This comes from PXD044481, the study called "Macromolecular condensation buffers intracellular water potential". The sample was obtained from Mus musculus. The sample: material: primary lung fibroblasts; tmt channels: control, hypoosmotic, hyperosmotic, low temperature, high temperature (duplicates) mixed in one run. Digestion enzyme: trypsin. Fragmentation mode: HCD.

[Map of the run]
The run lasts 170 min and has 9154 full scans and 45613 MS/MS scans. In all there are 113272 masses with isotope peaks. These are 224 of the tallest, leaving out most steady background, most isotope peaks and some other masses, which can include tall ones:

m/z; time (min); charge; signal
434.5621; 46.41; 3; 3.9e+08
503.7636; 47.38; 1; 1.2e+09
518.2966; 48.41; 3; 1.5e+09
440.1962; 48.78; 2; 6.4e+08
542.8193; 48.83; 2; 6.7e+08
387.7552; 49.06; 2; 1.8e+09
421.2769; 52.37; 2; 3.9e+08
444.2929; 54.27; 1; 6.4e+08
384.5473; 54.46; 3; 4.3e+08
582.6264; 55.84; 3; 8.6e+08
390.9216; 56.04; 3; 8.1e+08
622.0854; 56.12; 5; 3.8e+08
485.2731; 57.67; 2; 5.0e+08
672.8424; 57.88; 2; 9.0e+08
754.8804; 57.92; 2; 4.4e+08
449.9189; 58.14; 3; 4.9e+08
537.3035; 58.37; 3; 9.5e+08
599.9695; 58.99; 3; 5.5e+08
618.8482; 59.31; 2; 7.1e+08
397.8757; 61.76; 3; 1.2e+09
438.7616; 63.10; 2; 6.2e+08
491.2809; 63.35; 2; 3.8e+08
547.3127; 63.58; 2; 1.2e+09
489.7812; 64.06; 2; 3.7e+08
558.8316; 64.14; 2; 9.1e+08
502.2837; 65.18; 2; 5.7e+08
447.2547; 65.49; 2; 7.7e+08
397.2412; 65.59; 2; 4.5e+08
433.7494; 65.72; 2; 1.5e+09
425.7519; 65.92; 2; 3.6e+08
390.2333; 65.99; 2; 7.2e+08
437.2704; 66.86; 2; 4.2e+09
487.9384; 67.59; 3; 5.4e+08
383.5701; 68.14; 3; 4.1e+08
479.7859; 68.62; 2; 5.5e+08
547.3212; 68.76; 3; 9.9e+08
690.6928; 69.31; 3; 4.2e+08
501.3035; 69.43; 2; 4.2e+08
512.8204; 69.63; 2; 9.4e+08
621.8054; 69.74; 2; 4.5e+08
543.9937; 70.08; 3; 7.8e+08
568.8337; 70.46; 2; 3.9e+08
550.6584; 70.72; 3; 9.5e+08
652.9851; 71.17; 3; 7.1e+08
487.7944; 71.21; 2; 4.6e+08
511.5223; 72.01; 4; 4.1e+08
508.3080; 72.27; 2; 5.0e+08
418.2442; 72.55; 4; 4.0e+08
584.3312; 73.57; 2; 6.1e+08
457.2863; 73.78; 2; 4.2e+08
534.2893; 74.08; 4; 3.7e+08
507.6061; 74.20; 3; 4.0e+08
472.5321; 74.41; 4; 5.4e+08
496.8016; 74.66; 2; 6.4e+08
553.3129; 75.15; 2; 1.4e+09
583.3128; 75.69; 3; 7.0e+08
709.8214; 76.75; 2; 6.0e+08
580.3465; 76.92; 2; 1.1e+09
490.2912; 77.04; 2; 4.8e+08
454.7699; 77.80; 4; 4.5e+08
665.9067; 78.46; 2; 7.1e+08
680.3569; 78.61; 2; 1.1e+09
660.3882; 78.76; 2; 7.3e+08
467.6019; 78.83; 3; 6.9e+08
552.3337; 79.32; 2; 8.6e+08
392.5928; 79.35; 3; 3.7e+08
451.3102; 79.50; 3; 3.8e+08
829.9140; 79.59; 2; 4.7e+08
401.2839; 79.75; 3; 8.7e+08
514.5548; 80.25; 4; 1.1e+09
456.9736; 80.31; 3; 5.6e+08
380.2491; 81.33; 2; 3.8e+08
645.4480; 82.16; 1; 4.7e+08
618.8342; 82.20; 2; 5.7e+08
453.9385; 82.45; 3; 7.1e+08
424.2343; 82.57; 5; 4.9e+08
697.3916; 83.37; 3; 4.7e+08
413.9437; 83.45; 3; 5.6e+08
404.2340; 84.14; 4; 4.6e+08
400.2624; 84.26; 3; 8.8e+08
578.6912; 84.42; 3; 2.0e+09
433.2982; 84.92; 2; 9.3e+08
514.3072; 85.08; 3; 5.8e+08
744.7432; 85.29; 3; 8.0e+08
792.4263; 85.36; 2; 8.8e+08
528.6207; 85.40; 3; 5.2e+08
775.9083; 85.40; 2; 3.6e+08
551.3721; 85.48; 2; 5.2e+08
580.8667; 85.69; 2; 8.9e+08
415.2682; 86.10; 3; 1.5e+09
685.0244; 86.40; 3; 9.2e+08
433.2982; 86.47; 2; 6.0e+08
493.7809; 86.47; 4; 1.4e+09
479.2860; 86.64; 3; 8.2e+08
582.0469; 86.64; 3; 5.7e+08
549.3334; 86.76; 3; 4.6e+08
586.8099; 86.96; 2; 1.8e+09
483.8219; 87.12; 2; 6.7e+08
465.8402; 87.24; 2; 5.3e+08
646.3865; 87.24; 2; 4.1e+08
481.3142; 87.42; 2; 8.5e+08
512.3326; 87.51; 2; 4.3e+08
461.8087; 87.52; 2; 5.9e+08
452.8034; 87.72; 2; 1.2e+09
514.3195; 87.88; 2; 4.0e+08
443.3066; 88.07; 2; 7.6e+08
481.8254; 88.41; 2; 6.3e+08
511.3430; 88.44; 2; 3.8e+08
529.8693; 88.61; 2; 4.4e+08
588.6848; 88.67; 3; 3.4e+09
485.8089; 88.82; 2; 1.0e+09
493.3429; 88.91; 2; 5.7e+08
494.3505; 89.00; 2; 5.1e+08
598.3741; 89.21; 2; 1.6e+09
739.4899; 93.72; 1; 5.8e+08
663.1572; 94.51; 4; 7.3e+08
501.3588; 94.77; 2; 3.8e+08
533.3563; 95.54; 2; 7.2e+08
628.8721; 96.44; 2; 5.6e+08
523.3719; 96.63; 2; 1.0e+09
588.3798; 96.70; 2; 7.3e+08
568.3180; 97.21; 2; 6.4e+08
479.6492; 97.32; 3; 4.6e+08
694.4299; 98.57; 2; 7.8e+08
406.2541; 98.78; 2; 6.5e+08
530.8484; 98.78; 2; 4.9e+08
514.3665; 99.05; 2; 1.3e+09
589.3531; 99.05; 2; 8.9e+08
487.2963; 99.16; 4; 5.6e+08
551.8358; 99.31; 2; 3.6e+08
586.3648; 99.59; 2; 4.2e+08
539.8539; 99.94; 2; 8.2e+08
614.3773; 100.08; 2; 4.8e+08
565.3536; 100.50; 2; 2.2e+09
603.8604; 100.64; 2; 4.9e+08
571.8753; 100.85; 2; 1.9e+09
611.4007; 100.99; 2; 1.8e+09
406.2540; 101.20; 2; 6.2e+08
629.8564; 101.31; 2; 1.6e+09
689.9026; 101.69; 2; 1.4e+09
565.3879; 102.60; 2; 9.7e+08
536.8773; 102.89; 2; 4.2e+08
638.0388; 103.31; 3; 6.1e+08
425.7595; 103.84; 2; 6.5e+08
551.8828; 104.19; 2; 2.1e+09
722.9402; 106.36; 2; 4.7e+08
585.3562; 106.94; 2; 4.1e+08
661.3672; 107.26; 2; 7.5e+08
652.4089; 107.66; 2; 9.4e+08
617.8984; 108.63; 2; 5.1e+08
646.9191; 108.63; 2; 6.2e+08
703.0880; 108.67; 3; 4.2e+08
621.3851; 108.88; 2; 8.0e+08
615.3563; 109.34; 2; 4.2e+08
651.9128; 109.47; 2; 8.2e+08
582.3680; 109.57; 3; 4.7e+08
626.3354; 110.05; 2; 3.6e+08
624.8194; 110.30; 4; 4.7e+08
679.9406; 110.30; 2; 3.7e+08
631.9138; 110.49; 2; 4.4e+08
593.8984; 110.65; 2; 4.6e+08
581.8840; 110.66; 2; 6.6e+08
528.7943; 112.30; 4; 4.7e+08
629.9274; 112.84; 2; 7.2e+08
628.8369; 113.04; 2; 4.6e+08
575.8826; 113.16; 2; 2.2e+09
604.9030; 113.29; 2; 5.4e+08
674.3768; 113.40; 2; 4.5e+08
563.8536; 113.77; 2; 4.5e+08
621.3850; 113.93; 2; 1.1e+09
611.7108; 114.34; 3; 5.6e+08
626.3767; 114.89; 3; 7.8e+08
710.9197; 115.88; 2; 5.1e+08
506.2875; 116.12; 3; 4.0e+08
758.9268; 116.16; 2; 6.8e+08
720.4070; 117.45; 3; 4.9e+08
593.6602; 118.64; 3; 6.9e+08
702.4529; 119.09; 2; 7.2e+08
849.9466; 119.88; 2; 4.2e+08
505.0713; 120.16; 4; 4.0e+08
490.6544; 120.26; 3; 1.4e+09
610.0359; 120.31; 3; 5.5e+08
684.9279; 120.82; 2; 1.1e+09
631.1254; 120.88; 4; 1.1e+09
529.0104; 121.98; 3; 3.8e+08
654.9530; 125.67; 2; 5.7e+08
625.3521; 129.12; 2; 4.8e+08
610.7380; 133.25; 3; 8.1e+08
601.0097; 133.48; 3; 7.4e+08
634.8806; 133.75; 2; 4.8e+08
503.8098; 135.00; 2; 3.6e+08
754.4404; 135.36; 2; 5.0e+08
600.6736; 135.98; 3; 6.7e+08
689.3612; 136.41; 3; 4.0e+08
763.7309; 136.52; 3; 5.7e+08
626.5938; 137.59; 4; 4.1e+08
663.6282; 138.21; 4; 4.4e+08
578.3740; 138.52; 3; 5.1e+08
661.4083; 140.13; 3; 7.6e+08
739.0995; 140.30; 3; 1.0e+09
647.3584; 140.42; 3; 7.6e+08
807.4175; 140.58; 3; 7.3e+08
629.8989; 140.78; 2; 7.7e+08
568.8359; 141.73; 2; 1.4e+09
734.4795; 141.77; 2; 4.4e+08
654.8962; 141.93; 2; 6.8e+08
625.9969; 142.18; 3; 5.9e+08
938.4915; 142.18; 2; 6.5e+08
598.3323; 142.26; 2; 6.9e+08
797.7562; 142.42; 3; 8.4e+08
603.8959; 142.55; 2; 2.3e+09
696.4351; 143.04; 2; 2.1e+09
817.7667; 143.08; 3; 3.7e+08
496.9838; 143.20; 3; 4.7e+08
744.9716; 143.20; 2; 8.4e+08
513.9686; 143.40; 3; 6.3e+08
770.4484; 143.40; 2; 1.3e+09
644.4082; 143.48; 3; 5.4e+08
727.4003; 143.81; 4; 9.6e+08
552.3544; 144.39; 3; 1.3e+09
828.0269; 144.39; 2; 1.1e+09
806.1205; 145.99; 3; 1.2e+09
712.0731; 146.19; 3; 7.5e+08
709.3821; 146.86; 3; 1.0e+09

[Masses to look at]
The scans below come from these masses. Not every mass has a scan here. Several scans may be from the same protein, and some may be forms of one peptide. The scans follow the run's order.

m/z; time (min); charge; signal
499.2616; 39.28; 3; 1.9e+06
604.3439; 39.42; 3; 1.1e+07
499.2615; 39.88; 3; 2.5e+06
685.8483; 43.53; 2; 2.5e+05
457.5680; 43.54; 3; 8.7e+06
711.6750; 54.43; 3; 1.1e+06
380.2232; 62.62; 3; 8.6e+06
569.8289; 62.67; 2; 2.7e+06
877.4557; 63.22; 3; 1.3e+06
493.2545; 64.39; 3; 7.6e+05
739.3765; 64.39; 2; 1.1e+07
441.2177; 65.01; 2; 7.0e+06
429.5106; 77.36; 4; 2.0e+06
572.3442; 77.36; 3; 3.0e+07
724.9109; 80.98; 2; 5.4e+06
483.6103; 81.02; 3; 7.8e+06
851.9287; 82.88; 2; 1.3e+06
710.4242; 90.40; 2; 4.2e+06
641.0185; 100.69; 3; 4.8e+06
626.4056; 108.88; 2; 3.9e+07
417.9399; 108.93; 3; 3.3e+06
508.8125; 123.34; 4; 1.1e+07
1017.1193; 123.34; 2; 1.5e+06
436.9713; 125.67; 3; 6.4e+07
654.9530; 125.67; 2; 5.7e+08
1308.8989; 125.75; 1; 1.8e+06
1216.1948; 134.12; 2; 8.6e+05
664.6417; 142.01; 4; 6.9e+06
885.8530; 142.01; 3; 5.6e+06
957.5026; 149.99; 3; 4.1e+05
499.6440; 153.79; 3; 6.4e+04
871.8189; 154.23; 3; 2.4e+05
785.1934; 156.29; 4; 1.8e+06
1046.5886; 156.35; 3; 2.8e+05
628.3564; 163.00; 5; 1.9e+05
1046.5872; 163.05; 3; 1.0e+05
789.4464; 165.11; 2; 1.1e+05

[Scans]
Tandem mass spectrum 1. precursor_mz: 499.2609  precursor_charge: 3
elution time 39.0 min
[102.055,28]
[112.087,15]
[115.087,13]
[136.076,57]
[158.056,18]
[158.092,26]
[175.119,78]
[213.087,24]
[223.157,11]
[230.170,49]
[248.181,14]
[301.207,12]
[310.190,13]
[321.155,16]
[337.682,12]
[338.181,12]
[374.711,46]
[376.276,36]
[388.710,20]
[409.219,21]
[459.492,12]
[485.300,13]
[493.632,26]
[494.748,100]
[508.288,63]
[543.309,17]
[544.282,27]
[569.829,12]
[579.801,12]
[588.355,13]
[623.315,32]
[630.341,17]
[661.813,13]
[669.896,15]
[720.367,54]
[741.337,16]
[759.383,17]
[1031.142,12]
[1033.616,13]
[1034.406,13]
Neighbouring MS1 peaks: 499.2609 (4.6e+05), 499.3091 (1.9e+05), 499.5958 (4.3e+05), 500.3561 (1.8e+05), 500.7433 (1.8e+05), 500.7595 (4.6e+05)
Best hit: (+229.16)-RSSSEPDVAYR
Chance of being right: 99%
Protein: Collagen alpha-1(V) chain (Col5a1, O88207)
Matched peaks:
- 494.748: b7²⁺
- 175.119: y1
- 508.288: y4
- 136.076: Y immonium
- 720.367: y6
- 230.170: intact tag
- 623.315: y5
- 102.055: E immonium
- 544.282: b8²⁺
- 158.092: y1-NH3
- 213.087: int. PD
- 409.219: y3
- 388.710: b5²⁺
- 759.383: b5-NH3
- 630.341: b4-NH3
- 543.309: b3-NH3
- 321.155: y2-NH3
- 112.087: R-NH3 immonium
- 579.801: b9²⁺
- 338.181: y2

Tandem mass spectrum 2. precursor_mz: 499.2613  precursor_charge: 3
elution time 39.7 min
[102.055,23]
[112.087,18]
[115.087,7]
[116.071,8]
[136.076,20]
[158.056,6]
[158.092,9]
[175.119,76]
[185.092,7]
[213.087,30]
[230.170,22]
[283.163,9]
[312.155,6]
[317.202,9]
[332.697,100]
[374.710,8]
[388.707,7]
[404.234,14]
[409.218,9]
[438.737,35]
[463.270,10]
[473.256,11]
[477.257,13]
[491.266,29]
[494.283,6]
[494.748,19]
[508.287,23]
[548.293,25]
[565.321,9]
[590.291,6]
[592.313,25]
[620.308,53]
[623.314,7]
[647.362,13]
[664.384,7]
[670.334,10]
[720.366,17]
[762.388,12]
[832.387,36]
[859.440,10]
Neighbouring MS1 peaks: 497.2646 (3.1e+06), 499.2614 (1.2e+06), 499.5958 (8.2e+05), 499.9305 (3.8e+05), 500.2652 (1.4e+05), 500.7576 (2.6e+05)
Same precursor as scan 1. The peaks in common include scan 1's b5²⁺, b7²⁺, y1, y3, y4, y5 and y6.
Best hit: (+229.16)-RSSSEPDVAYR
Chance of being right: 98%
Protein: Collagen alpha-1(V) chain (Col5a1, O88207)
Matched peaks:
- 175.119: y1
- 832.387: y7-NH3
- 491.266: y4-NH3
- 102.055: E immonium
- 508.287: y4
- 230.170: intact tag
- 136.076: Y immonium
- 494.748: b7²⁺
- 112.087: R-NH3 immonium
- 720.366: y6
- 647.362: b4
- 158.092: y1-NH3
- 409.218: y3
- 388.707: b5²⁺
- 623.314: y5
- 312.155: int. PDV

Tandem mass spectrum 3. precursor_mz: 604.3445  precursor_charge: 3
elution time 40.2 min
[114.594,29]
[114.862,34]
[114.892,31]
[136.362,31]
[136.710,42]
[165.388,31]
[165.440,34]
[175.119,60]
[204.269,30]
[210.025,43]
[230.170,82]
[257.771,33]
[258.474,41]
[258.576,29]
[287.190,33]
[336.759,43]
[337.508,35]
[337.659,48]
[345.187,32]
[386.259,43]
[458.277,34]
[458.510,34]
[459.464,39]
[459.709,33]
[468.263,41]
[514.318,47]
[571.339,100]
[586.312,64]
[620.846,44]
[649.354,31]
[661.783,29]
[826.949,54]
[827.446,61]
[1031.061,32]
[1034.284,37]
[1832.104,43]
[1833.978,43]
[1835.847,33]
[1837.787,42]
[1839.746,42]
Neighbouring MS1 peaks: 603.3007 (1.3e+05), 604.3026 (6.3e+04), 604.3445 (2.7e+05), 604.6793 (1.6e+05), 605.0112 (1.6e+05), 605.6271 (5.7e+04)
Best hit: (+229.16)-GVQGP(+15.99)P(+15.99)GPTGK(+229.16)P(+15.99)GR
Chance of being right: 20%
Lower-ranked matches: (+229.16)-GVQGPP(+15.99)GP(+15.99)TGK(+229.16)P(+15.99)GR (20%)
These differ only in where the modification sits.
Protein: Collagen alpha-1(V) chain (Col5a1, O88207), if the peptide is right
Matched peaks for the first candidate:
- 571.339: b4
- 230.170: intact tag
- 175.119: y1
- 514.318: b3
- 620.846: y10²⁺
- 386.259: b2
- 287.190: b1
- 345.187: y3
- 649.354: y11²⁺

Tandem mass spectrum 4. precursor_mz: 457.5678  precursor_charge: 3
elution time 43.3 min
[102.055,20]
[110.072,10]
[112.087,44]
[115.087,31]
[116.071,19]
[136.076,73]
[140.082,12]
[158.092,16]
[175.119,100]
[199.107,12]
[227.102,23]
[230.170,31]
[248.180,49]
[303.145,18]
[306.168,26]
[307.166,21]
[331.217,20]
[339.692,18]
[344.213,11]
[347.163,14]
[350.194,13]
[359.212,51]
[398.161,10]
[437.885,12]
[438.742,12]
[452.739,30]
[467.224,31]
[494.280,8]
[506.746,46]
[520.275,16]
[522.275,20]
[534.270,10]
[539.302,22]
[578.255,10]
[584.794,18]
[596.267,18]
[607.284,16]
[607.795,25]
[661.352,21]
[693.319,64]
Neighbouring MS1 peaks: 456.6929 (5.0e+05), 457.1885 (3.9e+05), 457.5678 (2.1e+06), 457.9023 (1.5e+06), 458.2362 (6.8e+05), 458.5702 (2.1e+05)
Best hit: (+229.16)-EYRPEYER
Chance of being right: 99%
Protein: GPN-loop GTPase 1 (Gpn1, Q8VCE2)
Matched peaks:
- 175.119: y1
- 136.076: Y immonium
- 693.319: y5
- 359.212: b1
- 506.746: y7²⁺
- 112.087: R-NH3 immonium
- 467.224: y3
- 230.170: intact tag
- 452.739: b5²⁺
- 227.102: int. PE
- 661.352: b3-NH3
- 522.275: b2
- 331.217: a1
- 102.055: E immonium
- 596.267: y4
- 339.692: b3²⁺
- 158.092: y1-NH3
- 347.163: y5²⁺
- 199.107: int. PE-CO
- 578.255: y4-H2O
- 534.270: b6²⁺
- 494.280: a2

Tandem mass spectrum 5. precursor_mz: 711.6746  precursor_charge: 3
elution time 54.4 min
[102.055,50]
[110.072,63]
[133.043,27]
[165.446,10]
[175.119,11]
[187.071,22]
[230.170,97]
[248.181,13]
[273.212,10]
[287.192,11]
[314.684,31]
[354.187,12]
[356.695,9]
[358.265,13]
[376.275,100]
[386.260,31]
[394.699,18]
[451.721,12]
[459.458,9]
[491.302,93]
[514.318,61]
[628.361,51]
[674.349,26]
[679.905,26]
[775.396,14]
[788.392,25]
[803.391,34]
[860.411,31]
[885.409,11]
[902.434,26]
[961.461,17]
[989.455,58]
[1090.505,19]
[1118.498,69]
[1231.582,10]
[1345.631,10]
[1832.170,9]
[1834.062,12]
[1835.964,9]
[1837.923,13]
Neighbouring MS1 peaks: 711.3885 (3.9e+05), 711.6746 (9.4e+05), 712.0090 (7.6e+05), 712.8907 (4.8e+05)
Best hit: (+229.16)-GVQC(+57.02)EGEEINC(+57.02)HDK(+229.16)
Chance of being right: 99%
Protein: Non-SMC condensin I complex, subunit G (Ncapg, E9PWG6)
Matched peaks:
- 376.275: y1
- 230.170: intact tag
- 491.302: y2
- 1118.498: b8
- 110.072: H immonium
- 514.318: b3
- 989.455: b7
- 628.361: y3
- 102.055: E immonium
- 803.391: b5
- 860.411: b6
- 386.260: b2
- 314.684: y3²⁺
- 133.043: C(cam) immonium
- 674.349: b4
- 902.434: y5
- 788.392: y4
- 187.071: int. EG
- 1090.505: a8
- 394.699: y4²⁺
- 961.461: a7
- 775.396: a5
- 358.265: a2
- 451.721: y5²⁺
- 287.192: b1
- 885.409: y5-NH3
- 1231.582: b9
- 1345.631: b10

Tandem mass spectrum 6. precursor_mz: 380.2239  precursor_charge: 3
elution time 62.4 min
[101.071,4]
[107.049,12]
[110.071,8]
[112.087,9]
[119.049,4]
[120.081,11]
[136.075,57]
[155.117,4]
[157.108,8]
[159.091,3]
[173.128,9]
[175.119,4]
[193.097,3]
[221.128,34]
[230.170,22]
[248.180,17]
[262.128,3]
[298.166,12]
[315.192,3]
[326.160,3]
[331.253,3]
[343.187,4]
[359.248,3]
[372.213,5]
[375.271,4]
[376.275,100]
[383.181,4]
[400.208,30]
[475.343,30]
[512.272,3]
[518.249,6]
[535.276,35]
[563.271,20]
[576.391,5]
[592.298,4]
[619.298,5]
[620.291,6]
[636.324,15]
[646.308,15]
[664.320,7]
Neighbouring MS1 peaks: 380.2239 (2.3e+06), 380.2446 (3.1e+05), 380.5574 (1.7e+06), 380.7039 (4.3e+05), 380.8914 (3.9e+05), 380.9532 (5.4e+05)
Best hit: RWGYTVK(+229.16)
Chance of being right: 99%
Protein: Ornithine aminotransferase, mitochondrial (Oat, P29758)
Matched peaks:
- 376.275: y1
- 136.075: Y immonium
- 535.276: a4
- 400.208: b3
- 475.343: y2
- 230.170: intact tag
- 563.271: b4
- 636.324: a5
- 646.308: b5-H2O
- 112.087: R-NH3 immonium
- 664.320: b5
- 372.213: a3
- 576.391: y3
- 383.181: b3-NH3
- 343.187: b2
- 326.160: b2-NH3
- 359.248: y1-NH3
- 159.091: W immonium
- 315.192: a2

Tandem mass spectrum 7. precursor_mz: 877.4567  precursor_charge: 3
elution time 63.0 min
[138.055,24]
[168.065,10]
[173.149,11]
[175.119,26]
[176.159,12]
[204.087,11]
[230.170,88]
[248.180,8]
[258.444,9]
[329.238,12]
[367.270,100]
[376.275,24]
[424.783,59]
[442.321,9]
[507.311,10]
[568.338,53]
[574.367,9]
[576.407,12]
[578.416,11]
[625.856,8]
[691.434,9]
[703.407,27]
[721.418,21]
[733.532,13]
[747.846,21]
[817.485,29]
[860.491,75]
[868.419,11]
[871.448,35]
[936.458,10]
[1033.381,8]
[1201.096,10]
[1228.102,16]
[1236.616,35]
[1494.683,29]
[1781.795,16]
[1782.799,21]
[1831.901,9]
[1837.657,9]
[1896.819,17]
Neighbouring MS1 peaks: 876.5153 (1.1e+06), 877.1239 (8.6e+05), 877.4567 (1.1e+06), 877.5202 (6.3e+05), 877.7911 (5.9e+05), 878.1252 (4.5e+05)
Best hit: (+229.16)-YREEEATAAEDTADDK(+229.16)K(+229.16) selected as M+1
Chance of being right: 85%
Protein: Beta-catenin-like protein 1 (Ctnnbl1, Q9CWL8)
Matched peaks:
- 367.270: y2²⁺
- 230.170: intact tag
- 424.783: y3²⁺
- 568.338: y6²⁺
- 871.448: precursor-NH3³⁺
- 1494.683: b11
- 376.275: y1
- 747.846: b11²⁺
- 1782.799: b14 13C
- 1896.819: b15
- 1781.795: b14
- 733.532: y2
- 936.458: b5
- 625.856: y7²⁺

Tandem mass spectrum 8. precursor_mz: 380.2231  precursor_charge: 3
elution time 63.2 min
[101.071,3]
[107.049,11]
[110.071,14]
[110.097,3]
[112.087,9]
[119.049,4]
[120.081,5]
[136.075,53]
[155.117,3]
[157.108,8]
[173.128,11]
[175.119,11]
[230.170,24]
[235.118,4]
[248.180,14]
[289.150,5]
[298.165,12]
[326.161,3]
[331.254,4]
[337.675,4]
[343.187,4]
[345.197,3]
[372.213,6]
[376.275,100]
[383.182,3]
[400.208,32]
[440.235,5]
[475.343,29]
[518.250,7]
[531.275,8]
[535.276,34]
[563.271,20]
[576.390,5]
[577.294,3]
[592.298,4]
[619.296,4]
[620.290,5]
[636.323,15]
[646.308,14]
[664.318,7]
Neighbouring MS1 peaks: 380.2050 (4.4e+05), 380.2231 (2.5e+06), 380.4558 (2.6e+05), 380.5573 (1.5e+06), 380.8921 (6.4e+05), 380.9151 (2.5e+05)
Same precursor as scan 6. Shared peaks include that scan's b2, b3, b4, b5, y1, y2 and y3.
Best hit: RWGYTVK(+229.16)
Chance of being right: 99%
Protein: Ornithine aminotransferase, mitochondrial (Oat, P29758)
Matched peaks:
- 376.275: y1
- 136.075: Y immonium
- 535.276: a4
- 400.208: b3
- 475.343: y2
- 230.170: intact tag
- 563.271: b4
- 636.323: a5
- 646.308: b5-H2O
- 112.087: R-NH3 immonium
- 664.318: b5
- 372.213: a3
- 576.390: y3
- 343.187: b2
- 326.161: b2-NH3
- 383.182: b3-NH3

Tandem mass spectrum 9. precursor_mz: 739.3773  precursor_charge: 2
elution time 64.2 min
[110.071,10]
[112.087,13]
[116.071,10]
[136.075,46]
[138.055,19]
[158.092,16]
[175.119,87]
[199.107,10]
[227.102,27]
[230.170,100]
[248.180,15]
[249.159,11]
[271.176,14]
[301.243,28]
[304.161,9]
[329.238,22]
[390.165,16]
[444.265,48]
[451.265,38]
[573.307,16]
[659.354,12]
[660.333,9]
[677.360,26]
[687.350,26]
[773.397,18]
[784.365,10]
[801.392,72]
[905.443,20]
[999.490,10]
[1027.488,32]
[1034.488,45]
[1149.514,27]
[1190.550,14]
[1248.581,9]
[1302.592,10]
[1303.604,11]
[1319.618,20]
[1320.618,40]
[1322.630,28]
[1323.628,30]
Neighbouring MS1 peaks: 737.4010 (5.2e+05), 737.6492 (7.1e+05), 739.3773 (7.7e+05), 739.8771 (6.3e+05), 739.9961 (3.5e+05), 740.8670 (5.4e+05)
Best hit: (+229.16)-VDENNPEYLR
Chance of being right: 99%
Protein: Alpha-adducin (Add1, Q9QYC0)
Matched peaks:
- 230.170: intact tag
- 175.119: y1
- 801.392: b5
- 444.265: b2
- 136.075: Y immonium
- 1034.488: y8
- 451.265: y3
- 1027.488: b7
- 301.243: a1
- 227.102: int. PE
- 1149.514: y9
- 687.350: b4
- 677.360: y5
- 329.238: b1
- 905.443: y7
- 773.397: y6-H2O
- 573.307: b3
- 158.092: y1-NH3
- 390.165: int. PEY
- 1190.550: b8
- 271.176: y2-NH3
- 112.087: R-NH3 immonium
- 659.354: y5-H2O
- 999.490: a7
- 784.365: b5-NH3
- 199.107: int. PE-CO
- 660.333: y5-NH3

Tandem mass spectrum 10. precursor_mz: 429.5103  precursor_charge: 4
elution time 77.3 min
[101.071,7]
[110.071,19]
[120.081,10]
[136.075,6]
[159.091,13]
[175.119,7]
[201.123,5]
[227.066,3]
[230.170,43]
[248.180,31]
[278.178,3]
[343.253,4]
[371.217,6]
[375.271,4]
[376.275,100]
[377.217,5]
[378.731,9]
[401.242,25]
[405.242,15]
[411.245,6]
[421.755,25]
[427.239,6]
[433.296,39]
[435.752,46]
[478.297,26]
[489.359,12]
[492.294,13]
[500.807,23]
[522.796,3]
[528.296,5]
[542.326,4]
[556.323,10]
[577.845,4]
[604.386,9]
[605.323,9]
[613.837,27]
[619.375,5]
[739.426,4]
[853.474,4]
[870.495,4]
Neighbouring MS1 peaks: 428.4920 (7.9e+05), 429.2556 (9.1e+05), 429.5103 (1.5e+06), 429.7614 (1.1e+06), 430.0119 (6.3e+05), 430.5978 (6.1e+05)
Best hit: (+229.16)-IREQNLQDIK(+229.16)
Chance of being right: 99%
Protein: Alpha-adducin (Add1, Q9QYC0)
Matched peaks:
- 376.275: y1
- 435.752: b5²⁺
- 230.170: intact tag
- 613.837: b8²⁺
- 492.294: b6²⁺
- 489.359: y2
- 556.323: b7²⁺
- 378.731: b4²⁺
- 605.323: b8-NH3²⁺
- 604.386: y3
- 101.071: Q immonium
- 427.239: b5-NH3²⁺
- 870.495: b5
- 853.474: b5-NH3
- 343.253: b1
- 739.426: b4-NH3

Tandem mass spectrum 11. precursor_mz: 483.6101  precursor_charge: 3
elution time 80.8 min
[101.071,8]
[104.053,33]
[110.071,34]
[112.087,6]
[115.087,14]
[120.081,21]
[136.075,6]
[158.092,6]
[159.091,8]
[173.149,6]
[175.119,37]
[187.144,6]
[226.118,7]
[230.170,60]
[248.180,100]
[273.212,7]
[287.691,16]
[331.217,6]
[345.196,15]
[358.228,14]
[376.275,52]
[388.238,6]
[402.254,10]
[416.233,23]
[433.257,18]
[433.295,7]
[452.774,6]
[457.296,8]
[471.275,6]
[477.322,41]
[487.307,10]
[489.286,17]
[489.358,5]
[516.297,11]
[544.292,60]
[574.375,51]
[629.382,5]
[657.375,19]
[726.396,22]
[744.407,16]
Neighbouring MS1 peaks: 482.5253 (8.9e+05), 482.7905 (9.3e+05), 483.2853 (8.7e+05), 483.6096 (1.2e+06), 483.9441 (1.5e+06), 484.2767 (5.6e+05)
Best hit: (+229.16)-DAQLSMPTK(+229.16)
Chance of being right: 99%
Protein: Collagen alpha-1(V) chain (Col5a1, O88207)
Matched peaks:
- 544.292: b3
- 230.170: intact tag
- 376.275: y1
- 574.375: y3
- 477.322: y2
- 104.053: M immonium
- 416.233: b2
- 726.396: b5-H2O
- 657.375: b4
- 744.407: b5
- 287.691: y3²⁺
- 345.196: b1
- 516.297: a3
- 101.071: Q immonium
- 388.238: a2
- 629.382: a4

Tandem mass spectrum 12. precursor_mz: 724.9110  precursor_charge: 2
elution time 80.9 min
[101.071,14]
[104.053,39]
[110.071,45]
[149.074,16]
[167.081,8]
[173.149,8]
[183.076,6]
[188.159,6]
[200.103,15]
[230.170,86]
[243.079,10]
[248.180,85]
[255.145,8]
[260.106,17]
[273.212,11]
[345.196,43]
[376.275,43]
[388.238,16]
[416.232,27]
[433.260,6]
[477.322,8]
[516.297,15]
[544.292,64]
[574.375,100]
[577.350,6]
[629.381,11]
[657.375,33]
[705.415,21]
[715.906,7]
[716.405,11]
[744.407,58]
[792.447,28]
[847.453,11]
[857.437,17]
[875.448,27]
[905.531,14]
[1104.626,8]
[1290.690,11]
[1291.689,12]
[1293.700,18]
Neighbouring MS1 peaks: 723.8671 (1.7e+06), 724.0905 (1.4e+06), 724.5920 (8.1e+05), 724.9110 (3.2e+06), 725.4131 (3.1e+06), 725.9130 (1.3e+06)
The same neutral mass as scan 11, in a different charge state and at about the same time. The peaks in common include scan 11's b1, b2, b3, b4, b5, y1, y2 and y3.
Best hit: (+229.16)-DAQLSMPTK(+229.16)
Chance of being right: 99%
Protein: Collagen alpha-1(V) chain (Col5a1, O88207)
Matched peaks:
- 574.375: y3
- 230.170: intact tag
- 544.292: b3
- 744.407: b5
- 376.275: y1
- 345.196: b1
- 104.053: M immonium
- 657.375: b4
- 792.447: y5
- 875.448: b6
- 416.232: b2
- 705.415: y4
- 857.437: b6-H2O
- 388.238: a2
- 516.297: a3
- 200.103: int. AQ
- 905.531: y6
- 101.071: Q immonium
- 629.381: a4
- 847.453: a6
- 716.405: precursor-H2O²⁺ 13C
- 477.322: y2
- 1104.626: y8
- 715.906: precursor-H2O²⁺

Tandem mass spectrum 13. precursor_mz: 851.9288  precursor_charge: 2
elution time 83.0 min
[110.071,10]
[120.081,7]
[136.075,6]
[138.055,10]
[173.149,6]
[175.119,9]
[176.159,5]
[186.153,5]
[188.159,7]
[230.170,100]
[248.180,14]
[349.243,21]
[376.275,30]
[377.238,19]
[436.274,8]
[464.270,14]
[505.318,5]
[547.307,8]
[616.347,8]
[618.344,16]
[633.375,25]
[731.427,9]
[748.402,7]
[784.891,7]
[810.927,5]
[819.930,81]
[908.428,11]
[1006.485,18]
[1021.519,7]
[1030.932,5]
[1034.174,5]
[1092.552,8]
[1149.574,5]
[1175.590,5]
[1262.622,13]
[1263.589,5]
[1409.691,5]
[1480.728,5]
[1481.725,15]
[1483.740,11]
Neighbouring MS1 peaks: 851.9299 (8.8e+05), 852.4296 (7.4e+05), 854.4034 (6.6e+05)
Best hit: (+229.16)-FSM(+15.99)ALC(+57.02)DQEK(+229.16)
Chance of being right: 99%
Protein: Cytosolic phospholipase A2 (Pla2g4a, P47713)
Matched peaks:
- 230.170: intact tag
- 819.930: precursor-CH4SO²⁺
- 376.275: y1
- 633.375: y3
- 349.243: a1
- 377.238: b1
- 1006.485: b7-CH4SO
- 618.344: b4-CH4SO
- 464.270: b2
- 1262.622: y9-CH4SO
- 908.428: y5
- 731.427: b5-CH4SO
- 547.307: b3-CH4SO
- 436.274: a2
- 1092.552: y7
- 616.347: y3-NH3
- 120.081: F immonium
- 1021.519: y6
- 748.402: y4
- 1263.589: b9-CH4SO
- 505.318: y2
- 1175.590: y8-CH4SO

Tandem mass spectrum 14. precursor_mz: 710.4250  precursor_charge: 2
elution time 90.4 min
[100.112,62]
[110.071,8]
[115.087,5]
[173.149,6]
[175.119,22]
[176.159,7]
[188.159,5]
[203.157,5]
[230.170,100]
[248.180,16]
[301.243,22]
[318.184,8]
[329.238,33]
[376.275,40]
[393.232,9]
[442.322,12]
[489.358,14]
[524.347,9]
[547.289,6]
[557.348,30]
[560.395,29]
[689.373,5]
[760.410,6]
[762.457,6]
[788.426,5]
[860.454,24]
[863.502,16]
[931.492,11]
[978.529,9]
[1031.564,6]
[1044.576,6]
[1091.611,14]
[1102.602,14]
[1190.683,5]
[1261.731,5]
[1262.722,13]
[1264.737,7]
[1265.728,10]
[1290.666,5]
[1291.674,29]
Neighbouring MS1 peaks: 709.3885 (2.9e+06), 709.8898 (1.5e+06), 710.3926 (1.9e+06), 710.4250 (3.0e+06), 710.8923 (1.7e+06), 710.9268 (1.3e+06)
Best hit: (+229.16)-VLDTSDALK(+229.16)
Chance of being right: 99%
Protein: Dual E2 ubiquitin-conjugating enzyme/E3 ubiquitin-protein ligase BIRC6 (Birc6, O88738)
Matched peaks:
- 230.170: intact tag
- 376.275: y1
- 329.238: b1
- 557.348: b3
- 560.395: y3
- 860.454: b6
- 301.243: a1
- 863.502: y6
- 489.358: y2
- 1091.611: y8
- 442.322: b2
- 931.492: b7
- 978.529: y7
- 1044.576: b8
- 762.457: y5

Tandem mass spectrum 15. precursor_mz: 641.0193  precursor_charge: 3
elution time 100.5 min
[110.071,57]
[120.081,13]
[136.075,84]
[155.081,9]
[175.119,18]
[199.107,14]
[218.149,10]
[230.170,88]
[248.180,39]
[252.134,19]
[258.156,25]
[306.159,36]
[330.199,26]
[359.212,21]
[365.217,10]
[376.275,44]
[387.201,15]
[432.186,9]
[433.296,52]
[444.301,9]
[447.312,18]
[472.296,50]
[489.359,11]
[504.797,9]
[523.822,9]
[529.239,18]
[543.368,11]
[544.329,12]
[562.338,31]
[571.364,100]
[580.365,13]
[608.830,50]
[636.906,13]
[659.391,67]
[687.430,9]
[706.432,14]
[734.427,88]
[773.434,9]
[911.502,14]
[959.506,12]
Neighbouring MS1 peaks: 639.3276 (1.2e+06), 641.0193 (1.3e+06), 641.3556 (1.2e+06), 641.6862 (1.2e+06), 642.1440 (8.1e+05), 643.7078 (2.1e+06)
Best hit: (+229.16)-ELVYPPGYNPEGK(+229.16)
Chance of being right: 99%
Protein: X-ray repair cross-complementing protein 6 (Xrcc6, P23475)
Matched peaks:
- 571.364: b3
- 230.170: intact tag
- 734.427: b4
- 136.075: Y immonium
- 659.391: y4
- 433.296: y2
- 472.296: b2
- 376.275: y1
- 562.338: y3
- 330.199: y4²⁺
- 359.212: b1
- 252.134: int. PPG
- 529.239: int. PPGYN
- 706.432: a4
- 544.329: y3-H2O
- 543.368: a3
- 432.186: int. PGYN
- 444.301: a2
- 155.081: int. PG
- 773.434: y5

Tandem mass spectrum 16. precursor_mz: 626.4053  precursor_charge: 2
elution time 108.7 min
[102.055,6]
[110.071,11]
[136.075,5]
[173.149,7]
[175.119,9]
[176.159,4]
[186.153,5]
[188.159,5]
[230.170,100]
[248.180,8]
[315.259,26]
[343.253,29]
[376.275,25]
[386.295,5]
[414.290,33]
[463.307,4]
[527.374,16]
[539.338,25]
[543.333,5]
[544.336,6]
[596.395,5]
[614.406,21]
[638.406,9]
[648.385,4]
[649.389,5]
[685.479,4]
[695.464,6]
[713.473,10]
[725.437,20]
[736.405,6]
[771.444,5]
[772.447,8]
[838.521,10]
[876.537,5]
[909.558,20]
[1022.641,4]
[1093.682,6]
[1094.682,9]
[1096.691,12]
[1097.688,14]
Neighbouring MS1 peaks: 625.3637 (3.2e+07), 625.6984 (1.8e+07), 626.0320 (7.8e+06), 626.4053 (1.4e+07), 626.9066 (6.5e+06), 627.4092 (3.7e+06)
Best hit: (+229.16)-IALSVYK(+229.16)
Chance of being right: 99%
Protein: Collagen alpha-1(V) chain (Col5a1, O88207)
Matched peaks:
- 230.170: intact tag
- 414.290: b2
- 343.253: b1
- 315.259: a1
- 539.338: y2
- 376.275: y1
- 614.406: b4
- 909.558: y6
- 725.437: y4
- 527.374: b3
- 838.521: y5
- 713.473: b5
- 638.406: y3
- 695.464: b5-H2O
- 596.395: b4-H2O
- 386.295: a2
- 136.075: Y immonium
- 876.537: b6
- 685.479: a5

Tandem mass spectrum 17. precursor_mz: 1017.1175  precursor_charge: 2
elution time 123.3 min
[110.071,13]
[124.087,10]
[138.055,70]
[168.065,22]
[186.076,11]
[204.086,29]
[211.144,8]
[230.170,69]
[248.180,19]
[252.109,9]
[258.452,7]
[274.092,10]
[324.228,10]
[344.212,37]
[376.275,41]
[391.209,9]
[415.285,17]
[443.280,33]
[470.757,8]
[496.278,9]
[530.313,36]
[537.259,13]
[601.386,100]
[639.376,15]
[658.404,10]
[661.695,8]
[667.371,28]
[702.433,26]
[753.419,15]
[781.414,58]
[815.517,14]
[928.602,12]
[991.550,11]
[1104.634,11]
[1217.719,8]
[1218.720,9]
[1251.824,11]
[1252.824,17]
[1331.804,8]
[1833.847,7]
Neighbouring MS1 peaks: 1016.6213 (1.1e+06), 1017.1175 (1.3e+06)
Best hit: (+229.16)-NVSHNPLLLLTPQK(+229.16) selected as M+1
Chance of being right: 99%
Protein: Cytosolic phospholipase A2 (Pla2g4a, P47713)
Matched peaks:
- 601.386: y3
- 230.170: intact tag
- 781.414: b5
- 376.275: y1
- 344.212: b1
- 530.313: b3
- 443.280: b2
- 667.371: b4
- 702.433: y4
- 415.285: a2
- 1252.824: y9 13C
- 639.376: a4
- 753.419: a5
- 815.517: y5
- 110.071: H immonium
- 928.602: y6
- 991.550: b7
- 1104.634: b8
- 1251.824: y9
- 324.228: int. PLL
- 1218.720: b9 13C
- 496.278: b7²⁺
- 252.109: int. HN
- 211.144: int. PL
- 1217.719: b9

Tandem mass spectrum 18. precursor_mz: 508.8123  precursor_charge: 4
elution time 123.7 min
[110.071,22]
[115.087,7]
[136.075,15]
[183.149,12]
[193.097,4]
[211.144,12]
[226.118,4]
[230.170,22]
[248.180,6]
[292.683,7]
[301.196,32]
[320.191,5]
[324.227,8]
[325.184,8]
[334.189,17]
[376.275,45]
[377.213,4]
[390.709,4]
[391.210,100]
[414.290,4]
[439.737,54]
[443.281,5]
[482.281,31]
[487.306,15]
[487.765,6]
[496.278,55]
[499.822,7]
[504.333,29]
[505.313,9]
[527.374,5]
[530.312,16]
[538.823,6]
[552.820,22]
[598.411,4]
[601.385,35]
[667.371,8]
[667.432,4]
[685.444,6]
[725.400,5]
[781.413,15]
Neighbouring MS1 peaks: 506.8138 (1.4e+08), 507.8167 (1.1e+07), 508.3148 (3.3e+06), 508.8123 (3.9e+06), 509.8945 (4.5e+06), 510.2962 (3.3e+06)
Best hit: (+229.16)-NVSHNPLLLLTPQK(+229.16)
Chance of being right: 99%
Protein: Cytosolic phospholipase A2 (Pla2g4a, P47713)
Matched peaks:
- 391.210: b5²⁺
- 496.278: b7²⁺
- 439.737: b6²⁺
- 376.275: y1
- 601.385: y3
- 301.196: y3²⁺
- 504.333: y2
- 230.170: intact tag
- 552.820: b8²⁺
- 110.071: H immonium
- 334.189: b4²⁺
- 530.312: b3
- 781.413: b5
- 487.306: y2-NH3
- 211.144: int. PL
- 183.149: int. PL-CO
- 667.371: b4
- 325.184: b4-H2O²⁺
- 324.227: int. PLL
- 292.683: y3-NH3²⁺
- 487.765: b7-NH3²⁺
- 443.281: b2
- 226.118: int. PQ

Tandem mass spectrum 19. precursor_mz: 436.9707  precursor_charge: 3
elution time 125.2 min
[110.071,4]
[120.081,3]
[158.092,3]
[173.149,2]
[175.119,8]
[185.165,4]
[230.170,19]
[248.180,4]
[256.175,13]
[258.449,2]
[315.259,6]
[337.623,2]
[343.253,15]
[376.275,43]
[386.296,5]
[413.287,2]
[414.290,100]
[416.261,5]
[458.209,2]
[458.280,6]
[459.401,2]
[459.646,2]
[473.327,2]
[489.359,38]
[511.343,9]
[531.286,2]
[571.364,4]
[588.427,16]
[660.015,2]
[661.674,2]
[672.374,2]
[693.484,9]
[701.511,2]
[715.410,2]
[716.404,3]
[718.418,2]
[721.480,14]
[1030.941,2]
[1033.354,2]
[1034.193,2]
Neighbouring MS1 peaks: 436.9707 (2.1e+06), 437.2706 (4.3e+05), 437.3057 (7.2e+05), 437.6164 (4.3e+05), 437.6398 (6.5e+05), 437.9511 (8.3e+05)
Best hit: (+229.16)-LAPPLVIK(+229.16)
Chance of being right: 99%
Protein: Ornithine aminotransferase, mitochondrial (Oat, P29758)
Matched peaks:
- 414.290: b2
- 376.275: y1
- 489.359: y2
- 230.170: intact tag
- 588.427: y3
- 343.253: b1
- 721.480: b5
- 511.343: b3
- 693.484: a5
- 315.259: a1
- 386.296: a2
- 701.511: y4

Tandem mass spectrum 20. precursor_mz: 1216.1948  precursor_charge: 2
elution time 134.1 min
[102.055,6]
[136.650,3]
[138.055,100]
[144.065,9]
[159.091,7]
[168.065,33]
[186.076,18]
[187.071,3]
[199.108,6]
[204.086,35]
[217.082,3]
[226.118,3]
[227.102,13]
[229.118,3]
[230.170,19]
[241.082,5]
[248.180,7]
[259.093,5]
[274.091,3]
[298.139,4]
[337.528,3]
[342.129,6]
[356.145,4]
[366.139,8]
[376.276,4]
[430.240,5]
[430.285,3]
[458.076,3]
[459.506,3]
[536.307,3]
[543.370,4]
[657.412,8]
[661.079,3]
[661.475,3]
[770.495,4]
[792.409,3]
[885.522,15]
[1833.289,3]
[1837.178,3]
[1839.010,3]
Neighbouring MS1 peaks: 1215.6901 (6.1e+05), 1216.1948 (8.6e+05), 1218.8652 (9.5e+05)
Best hit: no peptide assigned

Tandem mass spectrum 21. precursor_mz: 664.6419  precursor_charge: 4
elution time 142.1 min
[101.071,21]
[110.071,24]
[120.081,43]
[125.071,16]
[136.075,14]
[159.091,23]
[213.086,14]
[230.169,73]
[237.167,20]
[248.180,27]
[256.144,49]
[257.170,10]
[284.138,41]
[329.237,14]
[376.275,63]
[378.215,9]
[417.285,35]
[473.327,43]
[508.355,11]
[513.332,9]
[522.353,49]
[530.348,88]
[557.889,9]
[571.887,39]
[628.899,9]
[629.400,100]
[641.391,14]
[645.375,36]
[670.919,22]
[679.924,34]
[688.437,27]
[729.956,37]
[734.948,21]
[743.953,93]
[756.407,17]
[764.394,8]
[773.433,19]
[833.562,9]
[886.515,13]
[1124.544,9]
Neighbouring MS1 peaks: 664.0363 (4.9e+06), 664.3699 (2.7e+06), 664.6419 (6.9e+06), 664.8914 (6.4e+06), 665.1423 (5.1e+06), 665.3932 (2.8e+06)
Best hit: (+229.16)-VFK(+229.16)PLVDTQPWLQDGPK(+229.16)
Chance of being right: 99%
Protein: LIM domain-containing protein 1 (Limd1, Q9QXD8)
Matched peaks:
- 629.400: b7²⁺
- 743.953: b9²⁺
- 530.348: y3
- 230.169: intact tag
- 376.275: y1
- 256.144: int. PW-CO
- 522.353: b5²⁺
- 120.081: F immonium
- 473.327: y2
- 284.138: int. PW
- 571.887: b6²⁺
- 645.375: y4
- 417.285: b3²⁺
- 679.924: b8²⁺
- 159.091: W immonium
- 670.919: b8-H2O²⁺
- 101.071: Q immonium
- 734.948: b9-H2O²⁺
- 237.167: y2²⁺
- 773.433: y5
- 756.407: y5-NH3
- 329.237: b1
- 886.515: y6
- 833.562: b3
- 378.215: y5-H2O²⁺

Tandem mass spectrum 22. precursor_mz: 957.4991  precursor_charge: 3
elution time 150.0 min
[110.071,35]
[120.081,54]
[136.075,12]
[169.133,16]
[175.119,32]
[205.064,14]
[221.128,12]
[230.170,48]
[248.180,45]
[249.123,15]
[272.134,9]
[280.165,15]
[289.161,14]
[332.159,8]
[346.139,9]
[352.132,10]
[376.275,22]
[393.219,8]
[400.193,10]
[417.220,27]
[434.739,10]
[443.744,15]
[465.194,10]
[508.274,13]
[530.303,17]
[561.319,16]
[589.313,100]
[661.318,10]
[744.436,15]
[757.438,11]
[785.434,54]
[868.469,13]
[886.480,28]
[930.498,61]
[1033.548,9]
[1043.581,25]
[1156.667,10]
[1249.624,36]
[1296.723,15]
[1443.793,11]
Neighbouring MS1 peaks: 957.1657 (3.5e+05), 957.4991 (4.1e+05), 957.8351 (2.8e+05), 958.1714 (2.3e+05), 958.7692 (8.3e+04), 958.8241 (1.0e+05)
Best hit: (+229.16)-SSGQPVTFTDIFGM(+15.99)LIGETLIQNR selected as M+1
Chance of being right: 99%
Protein: Cytosolic phospholipase A2 (Pla2g4a, P47713)
Matched peaks:
- 589.313: b4
- 930.498: y8
- 785.434: b6
- 120.081: F immonium
- 230.170: intact tag
- 1249.624: b10
- 175.119: y1
- 886.480: b7
- 417.220: y3
- 1043.581: y9
- 530.303: y4
- 561.319: a4
- 249.123: int. TF
- 744.436: y6
- 1296.723: y12-CH4SO
- 205.064: int. GM(+15.99)
- 289.161: y2
- 221.128: int. TF-CO
- 1443.793: y13-CH4SO
- 757.438: a6
- 1156.667: y10
- 400.193: y3-NH3
- 352.132: int. FGM(+15.99)
- 661.318: int. PVTFTD
- 465.194: int. TFTD
- 1033.548: b8
- 272.134: y2-NH3

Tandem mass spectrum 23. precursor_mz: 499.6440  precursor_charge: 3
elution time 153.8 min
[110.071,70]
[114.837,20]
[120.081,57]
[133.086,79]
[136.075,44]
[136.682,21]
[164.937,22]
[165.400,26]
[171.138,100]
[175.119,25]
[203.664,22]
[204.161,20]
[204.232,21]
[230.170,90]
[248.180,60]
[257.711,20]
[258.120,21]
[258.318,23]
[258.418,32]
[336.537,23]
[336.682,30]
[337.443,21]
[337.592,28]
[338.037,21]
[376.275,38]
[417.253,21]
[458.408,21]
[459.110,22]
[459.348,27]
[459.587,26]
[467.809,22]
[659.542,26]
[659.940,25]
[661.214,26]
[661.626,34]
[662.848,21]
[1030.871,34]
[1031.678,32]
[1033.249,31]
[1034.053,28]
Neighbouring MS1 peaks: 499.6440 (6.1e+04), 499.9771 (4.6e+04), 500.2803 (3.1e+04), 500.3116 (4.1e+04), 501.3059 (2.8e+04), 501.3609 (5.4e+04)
Best hit: none found

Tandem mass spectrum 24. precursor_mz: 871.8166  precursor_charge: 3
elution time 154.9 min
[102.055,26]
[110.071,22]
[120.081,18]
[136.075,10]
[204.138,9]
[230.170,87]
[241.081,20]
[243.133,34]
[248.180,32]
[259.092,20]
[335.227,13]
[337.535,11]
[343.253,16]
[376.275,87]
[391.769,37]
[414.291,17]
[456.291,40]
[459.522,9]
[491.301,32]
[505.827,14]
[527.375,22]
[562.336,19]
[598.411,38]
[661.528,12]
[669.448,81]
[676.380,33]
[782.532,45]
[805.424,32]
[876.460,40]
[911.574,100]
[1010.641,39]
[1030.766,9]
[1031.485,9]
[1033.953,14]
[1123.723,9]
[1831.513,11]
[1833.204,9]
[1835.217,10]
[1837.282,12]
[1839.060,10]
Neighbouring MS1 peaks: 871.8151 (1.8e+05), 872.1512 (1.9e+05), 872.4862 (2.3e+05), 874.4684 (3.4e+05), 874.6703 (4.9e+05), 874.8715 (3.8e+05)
Best hit: (+229.16)-IAIAALEVLEEENLAENADK(+229.16)
Chance of being right: 99%
Protein: Ornithine aminotransferase, mitochondrial (Oat, P29758)
Matched peaks:
- 911.574: b7
- 376.275: y1
- 230.170: intact tag
- 669.448: b5
- 782.532: b6
- 876.460: y6
- 1010.641: b8
- 598.411: b4
- 243.133: int. LE
- 676.380: y4
- 805.424: y5
- 491.301: y2
- 102.055: E immonium
- 527.375: b3
- 259.092: int. EE
- 241.081: int. EE-H2O
- 562.336: y3
- 414.291: b2
- 343.253: b1
- 1123.723: b9

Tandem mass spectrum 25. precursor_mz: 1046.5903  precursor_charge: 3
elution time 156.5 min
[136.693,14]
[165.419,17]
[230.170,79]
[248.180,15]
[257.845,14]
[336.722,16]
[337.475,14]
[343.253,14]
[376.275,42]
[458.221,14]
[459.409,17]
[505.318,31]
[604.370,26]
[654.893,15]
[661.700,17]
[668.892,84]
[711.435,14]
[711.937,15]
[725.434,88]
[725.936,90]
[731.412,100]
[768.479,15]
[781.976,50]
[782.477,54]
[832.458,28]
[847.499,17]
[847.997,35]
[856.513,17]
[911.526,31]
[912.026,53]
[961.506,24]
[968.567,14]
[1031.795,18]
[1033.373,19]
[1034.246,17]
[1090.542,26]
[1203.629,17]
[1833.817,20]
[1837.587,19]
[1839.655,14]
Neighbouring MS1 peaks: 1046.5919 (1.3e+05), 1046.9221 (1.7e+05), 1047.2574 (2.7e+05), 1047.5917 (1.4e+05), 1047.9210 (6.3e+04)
Best hit: (+229.16)-IC(+57.02)K(+229.16)PLHELIMQLLEETPEEK(+229.16)
Chance of being right: 99%
Protein: Platelet-activating factor acetylhydrolase IB subunit alpha2 (Pafah1b2, Q61206)
Matched peaks:
- 731.412: y4
- 725.936: b8²⁺ 13C
- 725.434: b8²⁺
- 668.892: b7²⁺
- 230.170: intact tag
- 782.477: b9²⁺ 13C
- 912.026: b11²⁺ 13C
- 781.976: b9²⁺
- 376.275: y1
- 505.318: y2
- 911.526: b11²⁺
- 832.458: y5
- 604.370: b6²⁺
- 1090.542: y7
- 961.506: y6
- 1203.629: y8
- 847.499: b10²⁺
- 343.253: b1

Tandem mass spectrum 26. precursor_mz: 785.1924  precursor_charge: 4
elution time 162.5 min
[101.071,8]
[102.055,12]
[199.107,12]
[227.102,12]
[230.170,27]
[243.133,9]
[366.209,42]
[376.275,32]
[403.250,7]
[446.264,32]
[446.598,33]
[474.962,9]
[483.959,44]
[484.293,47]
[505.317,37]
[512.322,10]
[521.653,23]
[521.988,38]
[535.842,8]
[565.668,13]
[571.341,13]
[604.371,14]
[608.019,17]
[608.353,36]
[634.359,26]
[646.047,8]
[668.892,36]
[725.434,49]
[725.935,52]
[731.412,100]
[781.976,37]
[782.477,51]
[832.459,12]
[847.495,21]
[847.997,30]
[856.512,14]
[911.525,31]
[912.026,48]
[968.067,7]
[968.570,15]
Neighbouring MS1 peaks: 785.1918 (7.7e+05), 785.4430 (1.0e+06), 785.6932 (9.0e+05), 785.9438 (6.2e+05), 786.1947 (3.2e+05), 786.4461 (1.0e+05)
Same neutral mass as scan 25, in a different charge state, but 6 min later. The peaks in common include scan 25's b8²⁺, b9²⁺, b10²⁺, b11²⁺, y1, y2, y4 and y5.
Best hit: (+229.16)-IC(+57.02)K(+229.16)PLHELIMQLLEETPEEK(+229.16)
Chance of being right: 99%
Protein: Platelet-activating factor acetylhydrolase IB subunit alpha2 (Pafah1b2, Q61206)
Matched peaks:
- 731.412: y4
- 725.935: b8²⁺ 13C
- 782.477: b9²⁺ 13C
- 725.434: b8²⁺
- 912.026: b11²⁺ 13C
- 484.293: b8³⁺ 13C
- 483.959: b8³⁺
- 366.209: y4²⁺
- 521.988: b9³⁺ 13C
- 781.976: b9²⁺
- 505.317: y2
- 608.353: b11³⁺ 13C
- 668.892: b7²⁺
- 446.598: b7³⁺ 13C
- 376.275: y1
- 446.264: b7³⁺
- 911.525: b11²⁺
- 847.997: b10²⁺ 13C
- 230.170: intact tag
- 634.359: y3
- 521.653: b9³⁺
- 847.495: b10²⁺
- 608.019: b11³⁺
- 968.570: b12²⁺ 13C
- 604.371: b6²⁺
- 832.459: y5
- 102.055: E immonium
- 227.102: int. PE
- 199.107: int. TP
- 243.133: int. EL
- 101.071: Q immonium
- 535.842: b5²⁺
- 968.067: b12²⁺
- 403.250: b6³⁺

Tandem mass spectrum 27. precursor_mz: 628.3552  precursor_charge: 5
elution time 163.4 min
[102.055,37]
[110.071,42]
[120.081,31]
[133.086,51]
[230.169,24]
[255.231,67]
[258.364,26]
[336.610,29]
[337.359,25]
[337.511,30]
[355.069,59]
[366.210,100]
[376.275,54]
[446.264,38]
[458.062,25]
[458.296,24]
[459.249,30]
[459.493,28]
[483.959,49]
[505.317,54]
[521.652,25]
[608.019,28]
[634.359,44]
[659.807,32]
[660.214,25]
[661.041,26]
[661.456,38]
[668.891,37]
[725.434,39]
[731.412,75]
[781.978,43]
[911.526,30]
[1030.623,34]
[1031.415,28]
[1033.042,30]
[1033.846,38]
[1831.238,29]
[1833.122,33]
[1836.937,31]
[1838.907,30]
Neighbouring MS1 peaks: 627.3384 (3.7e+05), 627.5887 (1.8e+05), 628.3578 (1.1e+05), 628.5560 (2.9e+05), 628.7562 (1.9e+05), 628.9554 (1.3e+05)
The same neutral mass as scan 26, at another charge. Shared peaks include that scan's b9³⁺, b11²⁺, b11³⁺, y1, y2, y3, y4 and y4²⁺.
Best hit: (+229.16)-IC(+57.02)K(+229.16)PLHELIMQLLEETPEEK(+229.16)
Chance of being right: 90%
Protein: Platelet-activating factor acetylhydrolase IB subunit alpha2 (Pafah1b2, Q61206)
Matched peaks:
- 366.210: y4²⁺
- 731.412: y4
- 505.317: y2
- 376.275: y1
- 483.959: b8³⁺
- 634.359: y3
- 781.978: b9²⁺
- 110.071: H immonium
- 725.434: b8²⁺
- 446.264: b7³⁺
- 102.055: E immonium
- 668.891: b7²⁺
- 911.526: b11²⁺
- 608.019: b11³⁺
- 521.652: b9³⁺
- 230.169: intact tag

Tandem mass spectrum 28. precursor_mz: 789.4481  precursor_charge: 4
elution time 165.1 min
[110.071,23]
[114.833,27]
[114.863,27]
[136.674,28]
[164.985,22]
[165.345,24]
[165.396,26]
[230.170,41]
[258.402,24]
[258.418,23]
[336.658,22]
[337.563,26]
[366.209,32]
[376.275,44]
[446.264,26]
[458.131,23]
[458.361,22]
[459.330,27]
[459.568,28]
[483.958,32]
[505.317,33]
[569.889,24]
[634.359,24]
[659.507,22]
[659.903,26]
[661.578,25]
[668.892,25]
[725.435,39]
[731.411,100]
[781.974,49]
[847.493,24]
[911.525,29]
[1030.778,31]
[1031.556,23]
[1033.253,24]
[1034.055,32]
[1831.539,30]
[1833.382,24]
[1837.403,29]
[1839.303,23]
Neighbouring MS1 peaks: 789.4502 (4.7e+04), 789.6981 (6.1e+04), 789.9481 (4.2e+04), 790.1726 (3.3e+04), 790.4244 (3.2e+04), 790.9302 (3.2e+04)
Best hit: (+229.16)-IC(+57.02)K(+229.16)PLHELIM(+15.99)QLLEETPEEK(+229.16) selected as M+1
Chance of being right: 85%
Protein: Platelet-activating factor acetylhydrolase IB subunit alpha2 (Pafah1b2, Q61206)
Matched peaks:
- 731.411: y4
- 781.974: b9²⁺
- 376.275: y1
- 230.170: intact tag
- 725.435: b8²⁺
- 505.317: y2
- 366.209: y4²⁺
- 483.958: b8³⁺
- 446.264: b7³⁺
- 668.892: b7²⁺
- 634.359: y3
- 110.071: H immonium

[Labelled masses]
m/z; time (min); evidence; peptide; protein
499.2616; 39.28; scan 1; (+229.16)-RSSSEPDVAYR; Col5a1
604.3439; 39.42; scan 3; (+229.16)-GVQGP(+15.99)P(+15.99)GPTGK(+229.16)P(+15.99)GR (only a guess); Col5a1, if the peptide is right
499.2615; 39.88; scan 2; (+229.16)-RSSSEPDVAYR; Col5a1
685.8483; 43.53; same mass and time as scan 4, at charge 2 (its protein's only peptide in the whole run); (+229.16)-EYRPEYER; Gpn1 (rests on one peptide)
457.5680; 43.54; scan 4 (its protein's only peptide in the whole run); (+229.16)-EYRPEYER; Gpn1 (rests on one peptide)
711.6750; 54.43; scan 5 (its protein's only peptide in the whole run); (+229.16)-GVQC(+57.02)EGEEINC(+57.02)HDK(+229.16); Ncapg (rests on one peptide)
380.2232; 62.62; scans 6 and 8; RWGYTVK(+229.16); Oat
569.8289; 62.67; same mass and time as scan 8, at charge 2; RWGYTVK(+229.16); Oat
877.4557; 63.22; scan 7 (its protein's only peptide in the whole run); (+229.16)-YREEEATAAEDTADDK(+229.16)K(+229.16) selected as M+1; Ctnnbl1 (rests on one peptide)
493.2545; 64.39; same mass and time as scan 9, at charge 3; (+229.16)-VDENNPEYLR; Add1
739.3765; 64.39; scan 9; (+229.16)-VDENNPEYLR; Add1
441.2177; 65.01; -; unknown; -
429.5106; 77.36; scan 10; (+229.16)-IREQNLQDIK(+229.16); Add1
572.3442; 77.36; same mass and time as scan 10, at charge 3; (+229.16)-IREQNLQDIK(+229.16); Add1
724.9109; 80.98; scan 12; (+229.16)-DAQLSMPTK(+229.16); Col5a1
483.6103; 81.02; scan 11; (+229.16)-DAQLSMPTK(+229.16); Col5a1
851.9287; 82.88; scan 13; (+229.16)-FSM(+15.99)ALC(+57.02)DQEK(+229.16); Pla2g4a
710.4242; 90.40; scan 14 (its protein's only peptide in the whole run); (+229.16)-VLDTSDALK(+229.16); Birc6 (rests on one peptide)
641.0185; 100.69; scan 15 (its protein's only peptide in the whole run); (+229.16)-ELVYPPGYNPEGK(+229.16); Xrcc6 (rests on one peptide)
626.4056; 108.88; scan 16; (+229.16)-IALSVYK(+229.16); Col5a1
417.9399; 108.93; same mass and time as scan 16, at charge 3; (+229.16)-IALSVYK(+229.16); Col5a1
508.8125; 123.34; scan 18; (+229.16)-NVSHNPLLLLTPQK(+229.16); Pla2g4a
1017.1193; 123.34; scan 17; (+229.16)-NVSHNPLLLLTPQK(+229.16) selected as M+1; Pla2g4a
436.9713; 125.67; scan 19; (+229.16)-LAPPLVIK(+229.16); Oat
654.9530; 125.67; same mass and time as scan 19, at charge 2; (+229.16)-LAPPLVIK(+229.16); Oat
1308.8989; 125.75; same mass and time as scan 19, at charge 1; (+229.16)-LAPPLVIK(+229.16); Oat
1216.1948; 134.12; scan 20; unknown; -
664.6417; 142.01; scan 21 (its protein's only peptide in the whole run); (+229.16)-VFK(+229.16)PLVDTQPWLQDGPK(+229.16); Limd1 (rests on one peptide)
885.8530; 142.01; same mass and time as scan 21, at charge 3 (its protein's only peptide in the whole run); (+229.16)-VFK(+229.16)PLVDTQPWLQDGPK(+229.16); Limd1 (rests on one peptide)
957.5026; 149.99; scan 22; (+229.16)-SSGQPVTFTDIFGM(+15.99)LIGETLIQNR selected as M+1; Pla2g4a
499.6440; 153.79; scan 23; unknown; -
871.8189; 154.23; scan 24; (+229.16)-IAIAALEVLEEENLAENADK(+229.16); Oat
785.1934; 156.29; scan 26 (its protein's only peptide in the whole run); (+229.16)-IC(+57.02)K(+229.16)PLHELIMQLLEETPEEK(+229.16); Pafah1b2 (rests on one peptide)
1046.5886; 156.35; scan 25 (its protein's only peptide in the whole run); (+229.16)-IC(+57.02)K(+229.16)PLHELIMQLLEETPEEK(+229.16); Pafah1b2 (rests on one peptide)
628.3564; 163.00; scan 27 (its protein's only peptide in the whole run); (+229.16)-IC(+57.02)K(+229.16)PLHELIMQLLEETPEEK(+229.16); Pafah1b2 (rests on one peptide)
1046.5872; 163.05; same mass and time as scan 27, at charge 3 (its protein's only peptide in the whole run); (+229.16)-IC(+57.02)K(+229.16)PLHELIMQLLEETPEEK(+229.16); Pafah1b2 (rests on one peptide)
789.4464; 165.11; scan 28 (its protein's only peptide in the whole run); (+229.16)-IC(+57.02)K(+229.16)PLHELIM(+15.99)QLLEETPEEK(+229.16) selected as M+1; Pafah1b2 (rests on one peptide)

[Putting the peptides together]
- Scans 1, 2, 11, 12 and 16: 3 peptides of Collagen alpha-1(V) chain (Col5a1, O88207). These scans cover residues 66-76, 80-88 and 168-174 of its 1838 residues. Scan 3 may belong here too.
- Scans 6, 8, 19 and 24: 3 peptides of Ornithine aminotransferase, mitochondrial (Oat, P29758). These scans cover residues 155-161, 332-351 and 414-421 of its 439 residues.
- Scans 9 and 10: 2 peptides of Alpha-adducin (Add1, Q9QYC0). These scans cover residues 28-37 and 506-515 of its 735 residues.
- Scans 13, 17, 18 and 22: 3 peptides of Cytosolic phospholipase A2 (Pla2g4a, P47713). These scans cover residues 146-155, 258-271 and 284-307 of its 748 residues.